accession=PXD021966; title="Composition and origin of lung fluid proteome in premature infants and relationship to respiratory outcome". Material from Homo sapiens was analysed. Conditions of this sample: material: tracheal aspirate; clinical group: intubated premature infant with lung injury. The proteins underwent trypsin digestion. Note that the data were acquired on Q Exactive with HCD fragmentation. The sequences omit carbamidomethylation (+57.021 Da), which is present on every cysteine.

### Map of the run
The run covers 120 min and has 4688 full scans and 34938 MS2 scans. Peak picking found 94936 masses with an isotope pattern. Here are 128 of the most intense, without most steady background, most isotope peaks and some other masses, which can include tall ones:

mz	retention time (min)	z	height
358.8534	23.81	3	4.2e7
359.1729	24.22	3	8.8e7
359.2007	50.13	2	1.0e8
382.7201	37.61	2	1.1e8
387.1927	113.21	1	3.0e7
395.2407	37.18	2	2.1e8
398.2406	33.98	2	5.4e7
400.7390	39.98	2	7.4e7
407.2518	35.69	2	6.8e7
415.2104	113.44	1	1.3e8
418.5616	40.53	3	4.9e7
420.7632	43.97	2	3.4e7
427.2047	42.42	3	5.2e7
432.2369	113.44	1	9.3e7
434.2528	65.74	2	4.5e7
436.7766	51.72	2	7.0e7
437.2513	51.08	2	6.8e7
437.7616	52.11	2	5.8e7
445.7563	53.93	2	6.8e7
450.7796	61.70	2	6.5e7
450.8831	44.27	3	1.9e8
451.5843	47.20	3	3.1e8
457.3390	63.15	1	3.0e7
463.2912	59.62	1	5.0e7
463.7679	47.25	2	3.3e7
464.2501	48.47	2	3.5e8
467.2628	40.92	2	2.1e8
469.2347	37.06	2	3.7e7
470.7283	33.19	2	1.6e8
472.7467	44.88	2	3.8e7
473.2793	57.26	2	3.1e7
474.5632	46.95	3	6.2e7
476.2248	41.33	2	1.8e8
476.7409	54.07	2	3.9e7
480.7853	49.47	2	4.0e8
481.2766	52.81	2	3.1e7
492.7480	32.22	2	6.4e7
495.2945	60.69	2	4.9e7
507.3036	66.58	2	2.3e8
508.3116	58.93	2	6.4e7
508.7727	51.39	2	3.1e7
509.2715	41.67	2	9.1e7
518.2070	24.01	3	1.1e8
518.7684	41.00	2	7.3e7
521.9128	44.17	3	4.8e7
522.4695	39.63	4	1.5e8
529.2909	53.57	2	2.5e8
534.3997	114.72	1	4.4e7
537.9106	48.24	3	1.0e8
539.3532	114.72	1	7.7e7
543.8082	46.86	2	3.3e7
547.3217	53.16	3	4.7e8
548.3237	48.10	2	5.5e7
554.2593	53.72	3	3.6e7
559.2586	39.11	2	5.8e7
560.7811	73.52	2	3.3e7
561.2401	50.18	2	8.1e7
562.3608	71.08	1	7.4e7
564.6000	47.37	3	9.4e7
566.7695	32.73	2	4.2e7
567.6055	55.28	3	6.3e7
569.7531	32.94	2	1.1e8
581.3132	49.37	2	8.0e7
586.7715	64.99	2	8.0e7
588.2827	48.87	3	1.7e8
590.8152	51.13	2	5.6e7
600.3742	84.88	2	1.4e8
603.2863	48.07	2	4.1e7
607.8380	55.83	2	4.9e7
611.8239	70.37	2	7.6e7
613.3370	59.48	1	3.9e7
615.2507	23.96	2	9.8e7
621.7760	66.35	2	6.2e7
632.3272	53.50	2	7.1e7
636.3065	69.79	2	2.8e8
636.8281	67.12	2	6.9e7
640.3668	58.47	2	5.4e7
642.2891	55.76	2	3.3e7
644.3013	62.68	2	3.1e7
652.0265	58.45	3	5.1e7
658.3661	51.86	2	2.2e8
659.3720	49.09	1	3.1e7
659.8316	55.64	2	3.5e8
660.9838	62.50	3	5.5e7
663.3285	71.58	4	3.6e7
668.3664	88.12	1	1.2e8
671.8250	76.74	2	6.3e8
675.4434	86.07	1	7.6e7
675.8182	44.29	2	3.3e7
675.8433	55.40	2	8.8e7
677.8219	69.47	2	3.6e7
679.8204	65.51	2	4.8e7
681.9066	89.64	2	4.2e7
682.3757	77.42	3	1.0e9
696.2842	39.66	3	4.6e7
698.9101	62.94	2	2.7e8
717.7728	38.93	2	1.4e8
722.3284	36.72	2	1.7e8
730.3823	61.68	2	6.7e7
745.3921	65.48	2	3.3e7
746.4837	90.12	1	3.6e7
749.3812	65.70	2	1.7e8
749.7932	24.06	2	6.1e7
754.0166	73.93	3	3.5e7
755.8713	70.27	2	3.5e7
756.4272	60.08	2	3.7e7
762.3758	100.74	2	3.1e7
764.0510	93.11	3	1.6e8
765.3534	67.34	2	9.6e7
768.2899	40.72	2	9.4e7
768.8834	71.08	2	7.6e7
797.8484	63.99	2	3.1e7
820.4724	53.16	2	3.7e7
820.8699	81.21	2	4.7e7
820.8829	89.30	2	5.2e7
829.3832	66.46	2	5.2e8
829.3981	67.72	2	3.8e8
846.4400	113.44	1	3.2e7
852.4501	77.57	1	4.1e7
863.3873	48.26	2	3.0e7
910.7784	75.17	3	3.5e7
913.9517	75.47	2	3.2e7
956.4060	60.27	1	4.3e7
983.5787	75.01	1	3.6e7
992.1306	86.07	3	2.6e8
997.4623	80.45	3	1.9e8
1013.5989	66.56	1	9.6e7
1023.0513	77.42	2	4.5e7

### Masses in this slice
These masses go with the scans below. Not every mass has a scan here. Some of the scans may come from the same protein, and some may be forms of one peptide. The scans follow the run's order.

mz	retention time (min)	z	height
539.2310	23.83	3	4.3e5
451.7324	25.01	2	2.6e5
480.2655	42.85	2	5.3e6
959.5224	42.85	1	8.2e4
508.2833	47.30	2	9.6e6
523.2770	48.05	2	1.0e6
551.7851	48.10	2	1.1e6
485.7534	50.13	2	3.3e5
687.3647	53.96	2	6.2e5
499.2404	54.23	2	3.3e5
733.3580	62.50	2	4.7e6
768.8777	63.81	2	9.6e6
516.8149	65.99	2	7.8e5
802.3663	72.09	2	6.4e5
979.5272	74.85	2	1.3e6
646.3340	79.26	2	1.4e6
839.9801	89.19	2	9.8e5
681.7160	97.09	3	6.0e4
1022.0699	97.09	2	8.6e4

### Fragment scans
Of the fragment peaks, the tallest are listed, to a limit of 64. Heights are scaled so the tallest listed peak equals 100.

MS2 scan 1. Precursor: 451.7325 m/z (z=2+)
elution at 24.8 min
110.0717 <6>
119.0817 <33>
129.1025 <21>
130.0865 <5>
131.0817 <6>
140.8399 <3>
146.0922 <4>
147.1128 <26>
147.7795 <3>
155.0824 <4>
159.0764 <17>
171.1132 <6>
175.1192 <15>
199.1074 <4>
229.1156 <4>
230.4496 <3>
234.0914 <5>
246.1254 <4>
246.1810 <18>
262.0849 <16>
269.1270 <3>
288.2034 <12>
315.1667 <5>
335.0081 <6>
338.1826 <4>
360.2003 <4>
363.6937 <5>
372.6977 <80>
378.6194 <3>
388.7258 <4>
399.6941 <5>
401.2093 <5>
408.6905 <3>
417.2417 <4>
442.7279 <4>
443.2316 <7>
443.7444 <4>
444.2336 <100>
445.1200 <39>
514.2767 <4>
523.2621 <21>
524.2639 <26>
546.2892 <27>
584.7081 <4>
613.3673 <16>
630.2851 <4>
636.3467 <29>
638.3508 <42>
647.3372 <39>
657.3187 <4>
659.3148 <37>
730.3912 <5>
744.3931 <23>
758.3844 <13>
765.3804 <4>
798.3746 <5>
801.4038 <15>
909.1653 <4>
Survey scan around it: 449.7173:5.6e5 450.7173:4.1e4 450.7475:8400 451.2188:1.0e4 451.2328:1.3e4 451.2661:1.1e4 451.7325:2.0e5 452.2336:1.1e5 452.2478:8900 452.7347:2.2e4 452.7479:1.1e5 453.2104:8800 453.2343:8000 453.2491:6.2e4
Explained peaks:
  372.6977 y6(2+)
  647.3372 y5
  546.2892 y4
  744.3931 y6
  159.0764 b2
  175.1192 y1
  801.4038 y7
  288.2034 y2
  131.0817 a2
  401.2093 y7(2+)
  363.6937 y6-H2O(2+)
  315.1667 y5-H2O(2+)
  442.7279 prec-H2O(2+)
  417.2417 y3
Potential peptides:
1) TGPTEEIR (confident)
Protein: Napsin-A (NAPSA, O96009)

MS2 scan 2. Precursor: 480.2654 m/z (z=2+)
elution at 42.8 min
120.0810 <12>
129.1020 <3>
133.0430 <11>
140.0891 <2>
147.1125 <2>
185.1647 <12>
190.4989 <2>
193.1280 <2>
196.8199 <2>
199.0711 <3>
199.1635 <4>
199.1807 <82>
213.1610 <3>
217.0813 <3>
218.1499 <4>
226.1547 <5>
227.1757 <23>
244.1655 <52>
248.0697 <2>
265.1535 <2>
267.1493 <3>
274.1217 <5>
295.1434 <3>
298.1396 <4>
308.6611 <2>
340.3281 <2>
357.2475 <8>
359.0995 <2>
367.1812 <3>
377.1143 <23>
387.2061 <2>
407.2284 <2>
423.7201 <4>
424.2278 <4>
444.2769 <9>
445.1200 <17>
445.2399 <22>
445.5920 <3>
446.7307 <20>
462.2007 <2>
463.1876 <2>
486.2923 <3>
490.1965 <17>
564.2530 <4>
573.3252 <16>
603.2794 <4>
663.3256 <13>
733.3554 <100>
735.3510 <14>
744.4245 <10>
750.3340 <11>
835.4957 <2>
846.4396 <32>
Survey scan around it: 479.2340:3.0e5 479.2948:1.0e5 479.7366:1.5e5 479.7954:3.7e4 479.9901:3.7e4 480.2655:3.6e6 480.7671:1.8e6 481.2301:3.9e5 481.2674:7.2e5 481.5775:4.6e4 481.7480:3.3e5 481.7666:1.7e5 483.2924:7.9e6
Explained peaks:
  733.3554 y6
  199.1807 a2
  244.1655 y2
  846.4396 y7
  227.1757 b2
  377.1143 CSE internal
  490.1965 LCSE internal
  573.3252 y5
  133.0430 immonium C(cam)
  357.2475 y3
  274.1217 LC internal
  226.1547 y2-H2O
  423.7201 y7(2+)
  603.2794 b5
  217.0813 SE internal
  129.1020 y1-H2O
  199.0711 SE-H2O internal
  367.1812 y6(2+)
  486.2923 y4
  387.2061 b3
  248.0697 CS internal
  147.1125 y1
  359.0995 CSE-H2O internal
Potential peptides:
1) ILCSEIPK (confident)
Protein: Napsin-A (NAPSA, O96009)

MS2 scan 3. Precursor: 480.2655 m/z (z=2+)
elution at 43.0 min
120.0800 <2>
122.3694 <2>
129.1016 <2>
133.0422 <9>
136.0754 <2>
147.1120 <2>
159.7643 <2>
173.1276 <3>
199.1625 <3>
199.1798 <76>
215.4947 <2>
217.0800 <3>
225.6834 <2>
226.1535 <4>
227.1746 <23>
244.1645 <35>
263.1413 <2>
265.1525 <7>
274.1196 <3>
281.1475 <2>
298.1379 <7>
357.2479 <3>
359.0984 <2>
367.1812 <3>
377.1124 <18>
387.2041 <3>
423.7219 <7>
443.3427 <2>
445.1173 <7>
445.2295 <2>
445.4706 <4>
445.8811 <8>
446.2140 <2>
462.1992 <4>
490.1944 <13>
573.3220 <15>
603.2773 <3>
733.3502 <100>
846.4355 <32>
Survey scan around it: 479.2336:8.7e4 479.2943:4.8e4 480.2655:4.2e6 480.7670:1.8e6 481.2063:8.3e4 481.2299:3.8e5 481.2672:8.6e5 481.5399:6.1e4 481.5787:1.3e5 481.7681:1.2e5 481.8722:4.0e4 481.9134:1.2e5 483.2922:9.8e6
Same precursor as scan 2 and at about the same time. The peaks in common include scan 2's y1, y2, y3, y5, y6, y6(2+), y7 and y7(2+).
Explained peaks:
  733.3502 y6
  199.1798 a2
  244.1645 y2
  846.4355 y7
  227.1746 b2
  377.1124 CSE internal
  573.3220 y5
  490.1944 LCSE internal
  133.0422 immonium C(cam)
  423.7219 y7(2+)
  226.1535 y2-H2O
  274.1196 LC internal
  387.2041 b3
  217.0800 SE internal
  603.2773 b5
  357.2479 y3
  367.1812 y6(2+)
  359.0984 CSE-H2O internal
  147.1120 y1
  129.1016 y1-H2O
Potential peptides:
1) ILCSEIPK (confident)
Protein: Napsin-A (NAPSA, O96009)

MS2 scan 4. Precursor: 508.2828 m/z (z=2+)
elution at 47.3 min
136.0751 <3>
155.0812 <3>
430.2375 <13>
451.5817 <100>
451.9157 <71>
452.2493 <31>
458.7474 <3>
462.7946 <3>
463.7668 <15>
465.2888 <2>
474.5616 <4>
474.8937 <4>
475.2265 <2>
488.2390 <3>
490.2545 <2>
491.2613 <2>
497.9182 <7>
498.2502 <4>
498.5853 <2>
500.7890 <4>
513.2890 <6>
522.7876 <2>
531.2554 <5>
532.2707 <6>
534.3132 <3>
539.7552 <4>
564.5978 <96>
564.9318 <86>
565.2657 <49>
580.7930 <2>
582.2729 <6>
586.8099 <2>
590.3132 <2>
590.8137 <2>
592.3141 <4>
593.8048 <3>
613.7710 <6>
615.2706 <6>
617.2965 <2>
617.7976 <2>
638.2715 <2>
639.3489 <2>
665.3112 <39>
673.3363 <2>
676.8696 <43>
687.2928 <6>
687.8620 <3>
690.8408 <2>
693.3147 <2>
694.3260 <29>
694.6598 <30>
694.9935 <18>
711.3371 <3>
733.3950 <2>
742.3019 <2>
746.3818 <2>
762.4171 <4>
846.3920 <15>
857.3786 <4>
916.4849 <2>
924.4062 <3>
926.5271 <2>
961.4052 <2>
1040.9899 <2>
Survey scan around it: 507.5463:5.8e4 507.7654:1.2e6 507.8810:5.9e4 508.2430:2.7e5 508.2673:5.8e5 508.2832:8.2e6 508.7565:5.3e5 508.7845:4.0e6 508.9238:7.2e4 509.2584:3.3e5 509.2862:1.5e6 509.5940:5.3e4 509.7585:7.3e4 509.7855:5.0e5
Explained peaks:
  430.2375 y8(2+)
  762.4171 y7
  592.3141 y5
  458.7474 y9(2+)
  491.2613 y4
  916.4849 y9
Potential peptides:
1) VGPGLTLCAK (probable)
Protein: Napsin-A (NAPSA, O96009)

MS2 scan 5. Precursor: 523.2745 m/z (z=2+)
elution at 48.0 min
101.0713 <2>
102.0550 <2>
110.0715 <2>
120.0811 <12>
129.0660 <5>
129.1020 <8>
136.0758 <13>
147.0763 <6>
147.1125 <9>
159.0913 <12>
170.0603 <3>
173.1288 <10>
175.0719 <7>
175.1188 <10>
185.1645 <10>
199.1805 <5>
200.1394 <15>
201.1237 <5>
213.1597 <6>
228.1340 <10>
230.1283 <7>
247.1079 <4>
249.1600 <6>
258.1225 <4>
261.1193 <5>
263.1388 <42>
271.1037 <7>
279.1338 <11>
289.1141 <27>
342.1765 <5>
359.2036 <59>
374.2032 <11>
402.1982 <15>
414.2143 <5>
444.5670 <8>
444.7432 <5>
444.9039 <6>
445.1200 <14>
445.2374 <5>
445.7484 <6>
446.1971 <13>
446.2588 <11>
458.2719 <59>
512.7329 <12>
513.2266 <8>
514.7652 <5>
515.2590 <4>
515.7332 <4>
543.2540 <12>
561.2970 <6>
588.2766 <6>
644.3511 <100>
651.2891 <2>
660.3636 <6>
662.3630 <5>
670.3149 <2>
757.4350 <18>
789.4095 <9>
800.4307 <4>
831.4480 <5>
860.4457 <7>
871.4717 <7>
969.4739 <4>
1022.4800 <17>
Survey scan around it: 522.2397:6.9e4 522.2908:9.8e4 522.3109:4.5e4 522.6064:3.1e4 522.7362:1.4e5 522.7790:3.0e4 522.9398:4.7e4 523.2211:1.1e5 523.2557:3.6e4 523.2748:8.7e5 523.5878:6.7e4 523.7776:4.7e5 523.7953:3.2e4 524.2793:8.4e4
Explained peaks:
  644.3511 y5
  458.2719 y4
  359.2036 y3
  289.1141 b3
  757.4350 y6
  402.1982 b4
  200.1394 NL-CO internal
  159.0913 immonium W
  374.2032 a4
  175.1188 y1
  228.1340 NL internal
  175.0719 b2
  871.4717 y7
  271.1037 b3-H2O
  147.0763 a2
  588.2766 b5
  342.1765 y3-NH3
  261.1193 a3
  514.7652 prec-NH3(2+)
  414.2143 NLW internal
  670.3149 b6-NH3
Potential peptides:
1) SSNLWVPSR (confident)
Protein: Napsin-A (NAPSA, O96009)

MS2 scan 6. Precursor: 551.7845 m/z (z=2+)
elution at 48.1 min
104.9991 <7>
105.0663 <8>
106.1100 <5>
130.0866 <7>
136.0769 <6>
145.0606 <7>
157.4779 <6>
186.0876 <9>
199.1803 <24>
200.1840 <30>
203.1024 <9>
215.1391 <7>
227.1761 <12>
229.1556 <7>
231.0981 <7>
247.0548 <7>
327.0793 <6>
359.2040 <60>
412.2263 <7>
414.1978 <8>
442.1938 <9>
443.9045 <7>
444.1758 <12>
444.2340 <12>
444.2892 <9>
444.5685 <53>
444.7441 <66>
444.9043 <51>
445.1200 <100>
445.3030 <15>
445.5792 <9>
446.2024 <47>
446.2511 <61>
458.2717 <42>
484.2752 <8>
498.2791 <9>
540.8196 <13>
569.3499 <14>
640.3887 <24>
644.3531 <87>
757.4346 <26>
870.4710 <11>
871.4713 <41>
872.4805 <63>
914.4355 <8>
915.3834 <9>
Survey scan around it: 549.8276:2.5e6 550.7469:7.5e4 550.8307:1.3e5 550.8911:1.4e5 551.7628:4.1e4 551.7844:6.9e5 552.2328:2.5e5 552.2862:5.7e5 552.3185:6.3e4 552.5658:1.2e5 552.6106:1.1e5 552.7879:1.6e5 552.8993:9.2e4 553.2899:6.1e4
Against scan 5, this peptide measures about 57.02 Da heavier. The peaks in common include scan 5's y3, y4, y5, y6 and y7.
Explained peaks:
  644.3531 y5
  359.2040 y3
  458.2717 y4
  871.4713 y7
  757.4346 y6
  442.1938 b5-NH3
  145.0606 b2
Potential peptides:
1) GSSNLWVPSR (confident)
Protein: Napsin-A (NAPSA, O96009)

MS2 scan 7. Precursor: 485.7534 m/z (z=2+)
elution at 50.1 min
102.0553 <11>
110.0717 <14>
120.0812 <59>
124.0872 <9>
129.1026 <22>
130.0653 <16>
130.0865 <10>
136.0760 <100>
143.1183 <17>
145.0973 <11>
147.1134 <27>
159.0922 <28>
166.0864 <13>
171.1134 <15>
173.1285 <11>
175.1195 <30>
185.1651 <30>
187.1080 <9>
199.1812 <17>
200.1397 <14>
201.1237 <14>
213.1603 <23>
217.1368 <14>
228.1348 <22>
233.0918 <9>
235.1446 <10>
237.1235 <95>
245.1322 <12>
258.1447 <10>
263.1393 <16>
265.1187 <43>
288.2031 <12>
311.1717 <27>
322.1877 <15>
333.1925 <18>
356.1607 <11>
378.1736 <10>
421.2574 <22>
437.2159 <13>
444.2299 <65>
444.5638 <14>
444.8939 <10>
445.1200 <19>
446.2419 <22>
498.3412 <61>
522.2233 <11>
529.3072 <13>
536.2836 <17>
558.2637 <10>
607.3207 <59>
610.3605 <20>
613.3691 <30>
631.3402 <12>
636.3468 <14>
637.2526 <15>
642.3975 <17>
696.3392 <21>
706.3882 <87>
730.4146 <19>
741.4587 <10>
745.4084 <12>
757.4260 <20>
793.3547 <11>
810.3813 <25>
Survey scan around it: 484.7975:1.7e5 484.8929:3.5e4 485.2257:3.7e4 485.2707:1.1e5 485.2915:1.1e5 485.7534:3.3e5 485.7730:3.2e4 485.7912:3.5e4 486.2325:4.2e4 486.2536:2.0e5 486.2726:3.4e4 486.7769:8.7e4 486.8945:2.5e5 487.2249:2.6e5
Explained peaks:
  136.0760 immonium Y
  237.1235 a2
  706.3882 y6
  607.3207 y5
  120.0812 immonium F
  265.1187 b2
  175.1195 y1
  536.2836 y4
  437.2159 y3
Potential peptides:
1) TYVAVFDR (confident)
Protein: Napsin-A (NAPSA, O96009)

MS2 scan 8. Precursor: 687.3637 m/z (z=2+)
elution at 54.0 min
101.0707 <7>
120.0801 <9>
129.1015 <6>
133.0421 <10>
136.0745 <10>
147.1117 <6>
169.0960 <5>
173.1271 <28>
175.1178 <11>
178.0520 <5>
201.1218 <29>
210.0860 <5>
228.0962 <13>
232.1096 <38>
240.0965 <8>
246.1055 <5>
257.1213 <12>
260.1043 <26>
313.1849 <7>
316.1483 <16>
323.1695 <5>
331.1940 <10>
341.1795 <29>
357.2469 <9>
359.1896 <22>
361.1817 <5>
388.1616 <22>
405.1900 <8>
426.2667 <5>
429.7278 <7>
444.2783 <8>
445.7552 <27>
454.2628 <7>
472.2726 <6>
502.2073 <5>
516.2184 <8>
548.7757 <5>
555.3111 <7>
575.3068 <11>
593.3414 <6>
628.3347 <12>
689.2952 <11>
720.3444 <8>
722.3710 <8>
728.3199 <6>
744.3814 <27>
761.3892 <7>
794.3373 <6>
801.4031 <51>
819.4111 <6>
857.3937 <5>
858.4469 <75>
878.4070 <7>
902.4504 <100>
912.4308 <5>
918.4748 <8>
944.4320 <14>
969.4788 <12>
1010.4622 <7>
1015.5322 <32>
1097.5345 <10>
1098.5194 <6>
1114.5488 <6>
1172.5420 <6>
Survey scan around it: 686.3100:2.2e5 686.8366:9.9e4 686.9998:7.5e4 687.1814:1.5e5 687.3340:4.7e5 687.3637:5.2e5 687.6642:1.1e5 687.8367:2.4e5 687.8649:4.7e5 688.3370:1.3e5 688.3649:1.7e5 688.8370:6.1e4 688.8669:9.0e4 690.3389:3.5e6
Relative to scan 1, this peptide measures about 471.26 Da heavier. The peaks in common include that scan's y1, y6 and y7.
Explained peaks:
  902.4504 y8
  801.4031 y7
  1015.5322 y9
  341.1795 b4-H2O
  744.3814 y6
  359.1896 b4
  228.0962 b3-H2O
  175.1178 y1
  331.1940 a4
  444.2783 a5
  555.3111 b6-H2O
  454.2628 b5-H2O
  472.2726 b5
  246.1055 b3
Potential peptides:
1) GTSLITGPTEEIR (confident)
Protein: Napsin-A (NAPSA, O96009)

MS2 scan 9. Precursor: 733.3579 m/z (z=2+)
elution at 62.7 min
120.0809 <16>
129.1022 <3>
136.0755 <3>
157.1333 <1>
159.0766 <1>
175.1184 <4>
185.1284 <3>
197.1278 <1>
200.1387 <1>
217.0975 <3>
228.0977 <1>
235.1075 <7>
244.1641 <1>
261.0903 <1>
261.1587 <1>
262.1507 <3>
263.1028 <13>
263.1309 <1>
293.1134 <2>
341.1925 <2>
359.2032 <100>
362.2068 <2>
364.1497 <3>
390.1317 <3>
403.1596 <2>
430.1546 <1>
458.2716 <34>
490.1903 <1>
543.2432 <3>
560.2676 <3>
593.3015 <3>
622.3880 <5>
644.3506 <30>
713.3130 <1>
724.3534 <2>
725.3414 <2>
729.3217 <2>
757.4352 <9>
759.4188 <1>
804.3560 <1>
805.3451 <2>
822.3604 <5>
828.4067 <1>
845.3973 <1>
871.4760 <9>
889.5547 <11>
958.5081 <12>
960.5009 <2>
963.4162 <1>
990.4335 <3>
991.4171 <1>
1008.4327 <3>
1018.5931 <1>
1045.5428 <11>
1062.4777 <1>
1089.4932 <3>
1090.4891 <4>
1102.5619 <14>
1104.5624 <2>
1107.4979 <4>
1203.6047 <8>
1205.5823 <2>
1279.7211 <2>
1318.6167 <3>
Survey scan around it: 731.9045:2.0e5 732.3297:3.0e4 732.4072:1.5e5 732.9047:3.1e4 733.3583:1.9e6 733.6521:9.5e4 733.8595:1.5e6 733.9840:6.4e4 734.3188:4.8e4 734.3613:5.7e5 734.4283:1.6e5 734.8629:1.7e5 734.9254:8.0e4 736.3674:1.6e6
Relative to scan 6, this peptide measures about 363.15 Da heavier. Recurring here: that scan's y3, y4, y5, y6 and y7.
Explained peaks:
  359.2032 y3
  458.2716 y4
  644.3506 y5
  120.0809 immonium F
  1102.5619 y10
  263.1028 b2
  958.5081 y8
  1045.5428 y9
  757.4352 y6
  871.4760 y7
  1203.6047 y11
  235.1075 a2
  822.3604 b8
  1090.4891 b10-NH3
  175.1184 y1
  364.1497 b3
  1008.4327 b9
  593.3015 y11-H2O(2+)
  262.1507 y2
  1089.4932 b10-H2O
  990.4335 b9-H2O
  403.1596 b4-H2O
  341.1925 y3-H2O
  724.3534 prec-H2O(2+)
  991.4171 b9-NH3
  197.1278 VP internal
  490.1903 b5-H2O
  159.0766 TG internal
  804.3560 b8-H2O
Potential peptides:
1) FDTGSSNLWVPSR (confident)
Protein: Napsin-A (NAPSA, O96009)

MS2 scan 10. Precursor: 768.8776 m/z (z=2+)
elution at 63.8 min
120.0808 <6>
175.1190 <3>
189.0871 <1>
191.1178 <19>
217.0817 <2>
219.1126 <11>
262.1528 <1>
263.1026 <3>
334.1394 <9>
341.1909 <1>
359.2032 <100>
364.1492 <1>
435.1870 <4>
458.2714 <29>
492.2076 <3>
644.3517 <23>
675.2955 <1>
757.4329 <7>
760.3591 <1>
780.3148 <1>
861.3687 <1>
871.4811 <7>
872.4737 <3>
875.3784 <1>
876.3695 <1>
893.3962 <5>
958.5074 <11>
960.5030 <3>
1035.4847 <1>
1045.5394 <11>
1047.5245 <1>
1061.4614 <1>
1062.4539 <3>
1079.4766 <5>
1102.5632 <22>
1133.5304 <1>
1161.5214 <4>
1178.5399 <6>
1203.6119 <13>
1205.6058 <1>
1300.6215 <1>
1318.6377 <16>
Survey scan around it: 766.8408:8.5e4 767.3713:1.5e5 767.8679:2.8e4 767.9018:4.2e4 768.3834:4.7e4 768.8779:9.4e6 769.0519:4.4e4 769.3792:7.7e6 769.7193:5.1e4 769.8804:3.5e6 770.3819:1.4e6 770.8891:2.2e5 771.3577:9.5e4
Against scan 9, the neutral mass is about 71.04 Da heavier. Shared peaks include that scan's y4, y5, y6, y7, y8, y9, y10 and y11. Shifted by that mass: scan 9's b2 to 334.1394 (b3 here), b3 to 435.1870 (b4 here), b8 to 893.3962 (b9 here), b9 to 1079.4766 (b10 here).
Explained peaks:
  359.2032 y3
  458.2714 y4
  644.3517 y5
  1102.5632 y10
  191.1178 a2
  1318.6377 y12
  1203.6119 y11
  219.1126 b2
  958.5074 y8
  1045.5394 y9
  334.1394 b3
  871.4811 y7
  757.4329 y6
  120.0808 immonium F
  1178.5399 b11
  893.3962 b9
  1079.4766 b10
  435.1870 b4
  1161.5214 b11-NH3
  263.1026 FD internal
  175.1190 y1
  1062.4539 b10-NH3
  492.2076 b5
  217.0817 DT internal
  262.1528 y2
  1061.4614 b10-H2O
  364.1492 FDT internal
  760.3591 prec-NH3(2+)
  1300.6215 y12-H2O
  189.0871 DT-CO internal
  341.1909 y3-H2O
  876.3695 b9-NH3
  780.3148 b8
Potential peptides:
1) AFDTGSSNLWVPSR (confident)
Protein: Napsin-A (NAPSA, O96009)

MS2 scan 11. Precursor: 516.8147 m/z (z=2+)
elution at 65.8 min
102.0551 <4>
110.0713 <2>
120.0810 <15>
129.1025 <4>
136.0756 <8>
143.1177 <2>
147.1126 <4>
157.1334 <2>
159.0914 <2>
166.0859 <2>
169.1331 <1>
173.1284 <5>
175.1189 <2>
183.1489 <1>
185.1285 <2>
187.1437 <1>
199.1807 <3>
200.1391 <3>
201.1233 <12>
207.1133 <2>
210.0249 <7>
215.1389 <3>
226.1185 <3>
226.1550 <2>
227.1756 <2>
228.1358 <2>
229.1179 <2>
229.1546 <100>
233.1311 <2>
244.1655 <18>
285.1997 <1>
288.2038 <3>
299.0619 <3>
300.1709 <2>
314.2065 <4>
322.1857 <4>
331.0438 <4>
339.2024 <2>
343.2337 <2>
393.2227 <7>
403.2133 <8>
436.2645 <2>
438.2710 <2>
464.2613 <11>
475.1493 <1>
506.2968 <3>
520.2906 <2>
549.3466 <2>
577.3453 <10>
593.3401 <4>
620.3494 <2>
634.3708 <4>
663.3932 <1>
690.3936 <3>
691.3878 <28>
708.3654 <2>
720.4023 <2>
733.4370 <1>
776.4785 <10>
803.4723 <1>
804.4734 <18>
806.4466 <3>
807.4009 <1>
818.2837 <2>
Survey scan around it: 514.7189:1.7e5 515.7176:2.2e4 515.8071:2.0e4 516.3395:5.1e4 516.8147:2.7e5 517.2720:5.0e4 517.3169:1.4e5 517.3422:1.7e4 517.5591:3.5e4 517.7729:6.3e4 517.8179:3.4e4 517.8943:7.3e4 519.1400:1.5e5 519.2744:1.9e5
Explained peaks:
  229.1546 y2
  691.3878 b8
  804.4734 b9
  464.2613 b5
  577.3453 b6
  776.4785 a9
  393.2227 b4
  322.1857 b3
  634.3708 b7
  110.0713 immonium H
  185.1285 b2
  157.1334 a2
  549.3466 a6
  436.2645 a5
  228.1358 IGG internal
  663.3932 a8
Potential peptides:
1) ALHAAIGGIPL (confident)
Protein: Napsin-A (NAPSA, O96009)

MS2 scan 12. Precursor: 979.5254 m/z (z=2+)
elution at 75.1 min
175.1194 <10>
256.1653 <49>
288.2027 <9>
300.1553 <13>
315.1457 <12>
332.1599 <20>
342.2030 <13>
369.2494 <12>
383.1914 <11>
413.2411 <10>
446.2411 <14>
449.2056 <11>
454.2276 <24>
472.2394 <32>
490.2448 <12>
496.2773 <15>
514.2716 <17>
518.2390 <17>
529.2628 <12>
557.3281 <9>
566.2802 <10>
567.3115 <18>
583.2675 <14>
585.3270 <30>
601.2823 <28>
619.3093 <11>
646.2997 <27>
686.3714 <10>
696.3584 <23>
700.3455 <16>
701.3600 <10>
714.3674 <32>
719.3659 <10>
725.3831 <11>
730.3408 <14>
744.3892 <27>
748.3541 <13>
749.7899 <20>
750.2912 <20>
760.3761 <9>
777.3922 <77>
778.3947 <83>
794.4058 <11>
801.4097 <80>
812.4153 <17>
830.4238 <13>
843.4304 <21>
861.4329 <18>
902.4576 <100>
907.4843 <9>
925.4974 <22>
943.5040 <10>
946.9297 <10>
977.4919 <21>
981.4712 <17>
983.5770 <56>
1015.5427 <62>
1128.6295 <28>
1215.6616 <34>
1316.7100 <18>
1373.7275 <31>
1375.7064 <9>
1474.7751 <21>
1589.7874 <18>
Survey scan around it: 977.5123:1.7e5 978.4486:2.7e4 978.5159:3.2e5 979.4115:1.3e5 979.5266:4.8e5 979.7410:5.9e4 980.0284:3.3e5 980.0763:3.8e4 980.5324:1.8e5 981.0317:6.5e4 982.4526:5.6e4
Compared with scan 8, the neutral mass is about 584.32 Da heavier. The peaks in common include that scan's y1, y6, y7, y8 and y9. Shifted by that mass: that scan's b3 to 830.4238 (b9 here), b4 to 943.5040 (b10 here).
Explained peaks:
  902.4576 y8
  801.4097 y7
  1015.5427 y9
  256.1653 b3
  1215.6616 y11
  1373.7275 y13
  585.3270 b6
  1128.6295 y10
  744.3892 y6
  925.4974 b10-H2O
  1474.7751 y14
  843.4304 y16-NH3(2+)
  567.3115 b6-H2O
  1316.7100 y12
  812.4153 b9-H2O
  830.4238 b9
  342.2030 ILD internal
  369.2494 b4
  529.2628 y4-NH3
  725.3831 b8-H2O
  175.1194 y1
  413.2411 AILD internal
  943.5040 b10
  288.2027 y2
  557.3281 a6
Potential peptides:
1) AAILDTGTSLITGPTEEIR (confident)
Protein: Napsin-A (NAPSA, O96009)

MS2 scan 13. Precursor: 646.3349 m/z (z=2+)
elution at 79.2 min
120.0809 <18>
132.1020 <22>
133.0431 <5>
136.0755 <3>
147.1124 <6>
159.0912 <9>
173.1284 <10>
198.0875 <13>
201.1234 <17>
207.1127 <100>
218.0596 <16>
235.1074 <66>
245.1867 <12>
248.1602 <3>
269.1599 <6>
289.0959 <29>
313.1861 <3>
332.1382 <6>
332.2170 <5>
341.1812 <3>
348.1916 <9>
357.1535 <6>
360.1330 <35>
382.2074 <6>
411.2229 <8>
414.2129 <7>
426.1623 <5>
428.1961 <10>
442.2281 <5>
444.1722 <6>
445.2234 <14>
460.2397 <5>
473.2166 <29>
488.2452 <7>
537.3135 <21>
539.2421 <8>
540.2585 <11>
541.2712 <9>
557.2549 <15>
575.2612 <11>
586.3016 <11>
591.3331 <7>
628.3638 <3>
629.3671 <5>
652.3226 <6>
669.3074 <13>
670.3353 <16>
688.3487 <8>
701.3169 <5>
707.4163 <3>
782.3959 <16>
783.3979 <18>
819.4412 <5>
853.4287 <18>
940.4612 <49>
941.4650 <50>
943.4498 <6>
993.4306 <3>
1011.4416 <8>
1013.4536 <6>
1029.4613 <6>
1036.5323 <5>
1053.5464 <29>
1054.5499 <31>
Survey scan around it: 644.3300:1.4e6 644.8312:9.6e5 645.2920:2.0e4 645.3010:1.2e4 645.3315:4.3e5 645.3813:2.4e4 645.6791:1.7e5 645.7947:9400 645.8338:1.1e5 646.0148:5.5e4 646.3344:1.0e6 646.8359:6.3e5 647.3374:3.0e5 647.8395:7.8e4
Explained peaks:
  360.1330 b4
  289.0959 b3
  473.2166 b5
  132.1020 y1
  218.0596 b2
  445.2234 a5
  245.1867 y2
  586.3016 b6
  688.3487 y7-H2O
  591.3331 y6
  332.1382 a4
  1029.4613 b11-H2O
  819.4412 y8
  332.2170 y3
  133.0431 immonium C(cam)
Potential peptides:
1) GCAAILDTGTSLI (confident)
Protein: Napsin-A (NAPSA, O96009)

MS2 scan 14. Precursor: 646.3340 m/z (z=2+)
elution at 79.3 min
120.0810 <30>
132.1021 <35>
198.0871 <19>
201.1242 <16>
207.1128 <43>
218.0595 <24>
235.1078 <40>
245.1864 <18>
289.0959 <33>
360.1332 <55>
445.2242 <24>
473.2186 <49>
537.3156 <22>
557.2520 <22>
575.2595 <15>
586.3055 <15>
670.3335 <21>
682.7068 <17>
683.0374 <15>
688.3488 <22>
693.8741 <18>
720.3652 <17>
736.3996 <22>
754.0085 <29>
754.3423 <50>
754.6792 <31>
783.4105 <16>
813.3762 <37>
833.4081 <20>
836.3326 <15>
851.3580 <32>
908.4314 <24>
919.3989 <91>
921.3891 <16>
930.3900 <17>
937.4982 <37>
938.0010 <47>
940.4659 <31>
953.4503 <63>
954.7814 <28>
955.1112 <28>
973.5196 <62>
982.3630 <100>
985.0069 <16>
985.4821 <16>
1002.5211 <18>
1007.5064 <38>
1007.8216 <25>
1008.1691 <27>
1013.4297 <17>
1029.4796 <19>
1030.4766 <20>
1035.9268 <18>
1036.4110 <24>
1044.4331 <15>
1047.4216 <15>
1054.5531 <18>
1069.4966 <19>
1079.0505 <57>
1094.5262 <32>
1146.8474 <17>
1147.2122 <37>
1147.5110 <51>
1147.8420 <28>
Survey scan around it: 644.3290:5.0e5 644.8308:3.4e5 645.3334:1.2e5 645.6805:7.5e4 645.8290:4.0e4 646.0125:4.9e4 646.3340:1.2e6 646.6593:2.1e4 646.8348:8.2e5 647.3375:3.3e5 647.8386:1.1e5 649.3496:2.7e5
The same precursor as scan 13 and at about the same time. Shared peaks include scan 13's b2, b3, b4, b5, b6, y1 and y2.
Explained peaks:
  360.1332 b4
  473.2186 b5
  132.1021 y1
  289.0959 b3
  218.0595 b2
  445.2242 a5
  688.3488 y7-H2O
  245.1864 y2
  586.3055 b6
Potential peptides:
1) GCAAILDTGTSLI (probable)
Protein: Napsin-A (NAPSA, O96009)

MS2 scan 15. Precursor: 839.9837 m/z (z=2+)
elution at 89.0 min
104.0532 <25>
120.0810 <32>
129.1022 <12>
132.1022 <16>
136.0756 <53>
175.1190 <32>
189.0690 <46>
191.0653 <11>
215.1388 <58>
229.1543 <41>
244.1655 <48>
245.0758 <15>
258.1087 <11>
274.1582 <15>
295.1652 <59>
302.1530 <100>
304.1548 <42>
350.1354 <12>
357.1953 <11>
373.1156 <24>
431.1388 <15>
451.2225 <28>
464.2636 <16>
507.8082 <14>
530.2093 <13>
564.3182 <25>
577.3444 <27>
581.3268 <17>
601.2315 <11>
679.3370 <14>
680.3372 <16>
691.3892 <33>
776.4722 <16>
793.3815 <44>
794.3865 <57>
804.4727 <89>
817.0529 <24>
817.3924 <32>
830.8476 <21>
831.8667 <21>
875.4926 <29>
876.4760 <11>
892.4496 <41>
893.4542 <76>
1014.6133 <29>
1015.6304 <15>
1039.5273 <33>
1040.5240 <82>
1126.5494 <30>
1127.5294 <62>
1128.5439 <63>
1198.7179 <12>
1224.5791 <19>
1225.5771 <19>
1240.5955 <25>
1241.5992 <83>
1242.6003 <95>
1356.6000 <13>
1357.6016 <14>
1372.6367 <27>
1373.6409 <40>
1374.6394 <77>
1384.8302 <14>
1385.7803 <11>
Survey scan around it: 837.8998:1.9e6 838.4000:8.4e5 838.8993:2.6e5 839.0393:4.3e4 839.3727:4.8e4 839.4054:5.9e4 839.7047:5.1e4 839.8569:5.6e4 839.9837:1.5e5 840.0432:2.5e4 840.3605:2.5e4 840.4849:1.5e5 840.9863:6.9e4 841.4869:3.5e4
Against scan 11, the neutral mass is about 646.34 Da heavier. The peaks in common include that scan's b5, b6, b8 and b9. Shifted by that mass: that scan's y2 to 875.4926 (y8 here).
Explained peaks:
  804.4727 b9
  295.1652 y2
  136.0756 immonium Y
  691.3892 b8
  1014.6133 b11
  875.4926 y8
  577.3444 b6
  132.1022 y1
  464.2636 b5
  507.8082 b11(2+)
  1198.7179 b13
Potential peptides:
1) ALHAAIGGIPLLAGEYI (confident)
Protein: Napsin-A (NAPSA, O96009)

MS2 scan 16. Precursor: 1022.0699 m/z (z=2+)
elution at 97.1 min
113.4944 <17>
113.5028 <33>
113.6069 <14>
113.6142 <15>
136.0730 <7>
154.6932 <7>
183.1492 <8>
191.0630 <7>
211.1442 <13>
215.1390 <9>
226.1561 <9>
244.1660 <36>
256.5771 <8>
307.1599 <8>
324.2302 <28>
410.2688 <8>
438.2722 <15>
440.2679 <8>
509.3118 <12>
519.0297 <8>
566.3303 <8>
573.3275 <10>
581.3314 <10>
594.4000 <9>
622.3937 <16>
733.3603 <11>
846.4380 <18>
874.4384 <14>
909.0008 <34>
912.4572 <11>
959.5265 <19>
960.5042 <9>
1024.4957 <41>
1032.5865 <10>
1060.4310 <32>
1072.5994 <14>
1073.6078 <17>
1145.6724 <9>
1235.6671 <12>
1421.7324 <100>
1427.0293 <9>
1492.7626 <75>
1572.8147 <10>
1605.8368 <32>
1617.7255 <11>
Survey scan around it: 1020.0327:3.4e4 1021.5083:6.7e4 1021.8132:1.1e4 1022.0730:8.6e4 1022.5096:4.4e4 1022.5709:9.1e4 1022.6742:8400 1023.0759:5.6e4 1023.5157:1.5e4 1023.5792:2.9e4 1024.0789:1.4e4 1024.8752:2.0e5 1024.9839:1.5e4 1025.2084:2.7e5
Against scan 3, the neutral mass is about 1083.61 Da heavier. Recurring here: scan 3's y2, y5, y6 and y7.
Explained peaks:
  1421.7324 y12
  1492.7626 y13
  244.1660 y2
  1605.8368 y14
  324.2302 IPL internal
  959.5265 y8
  846.4380 y7
  1073.6078 y9 iso1
  622.3937 b7
  438.2722 b5
  1072.5994 y9
  211.1442 IP internal
  1235.6671 y10
  733.3603 y6
  581.3314 PLLAGE internal
  573.3275 y5
  226.1561 y2-H2O
  594.4000 a7
  183.1492 IP-CO internal
  136.0730 immonium Y
Potential peptides:
1) GGIPLLAGEYIILCSEIPK (confident)
Protein: Napsin-A (NAPSA, O96009)

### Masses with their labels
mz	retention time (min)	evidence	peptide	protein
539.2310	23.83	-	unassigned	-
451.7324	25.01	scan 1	TGPTEEIR	NAPSA
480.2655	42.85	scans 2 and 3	ILCSEIPK	NAPSA
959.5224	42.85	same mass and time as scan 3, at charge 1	ILCSEIPK	NAPSA
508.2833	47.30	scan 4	VGPGLTLCAK	NAPSA
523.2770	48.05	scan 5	SSNLWVPSR	NAPSA
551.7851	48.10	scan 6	GSSNLWVPSR	NAPSA
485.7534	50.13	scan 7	TYVAVFDR	NAPSA
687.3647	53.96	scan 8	GTSLITGPTEEIR	NAPSA
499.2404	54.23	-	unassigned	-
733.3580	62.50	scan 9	FDTGSSNLWVPSR	NAPSA
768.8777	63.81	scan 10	AFDTGSSNLWVPSR	NAPSA
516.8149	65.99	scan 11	ALHAAIGGIPL	NAPSA
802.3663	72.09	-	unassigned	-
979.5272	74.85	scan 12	AAILDTGTSLITGPTEEIR	NAPSA
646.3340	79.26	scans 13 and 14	GCAAILDTGTSLI	NAPSA
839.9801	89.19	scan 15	ALHAAIGGIPLLAGEYI	NAPSA
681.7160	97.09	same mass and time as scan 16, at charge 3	GGIPLLAGEYIILCSEIPK	NAPSA
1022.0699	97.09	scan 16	GGIPLLAGEYIILCSEIPK	NAPSA

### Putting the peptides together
- Scans 1, 2, 3, 4, 5, 6, 7, 8, 9, 10, 11, 12, 13, 14, 15 and 16: 14 peptides of Napsin-A (NAPSA, O96009). These scans cover residues 94-107, 267-322 and 380-387 of its 420 residues.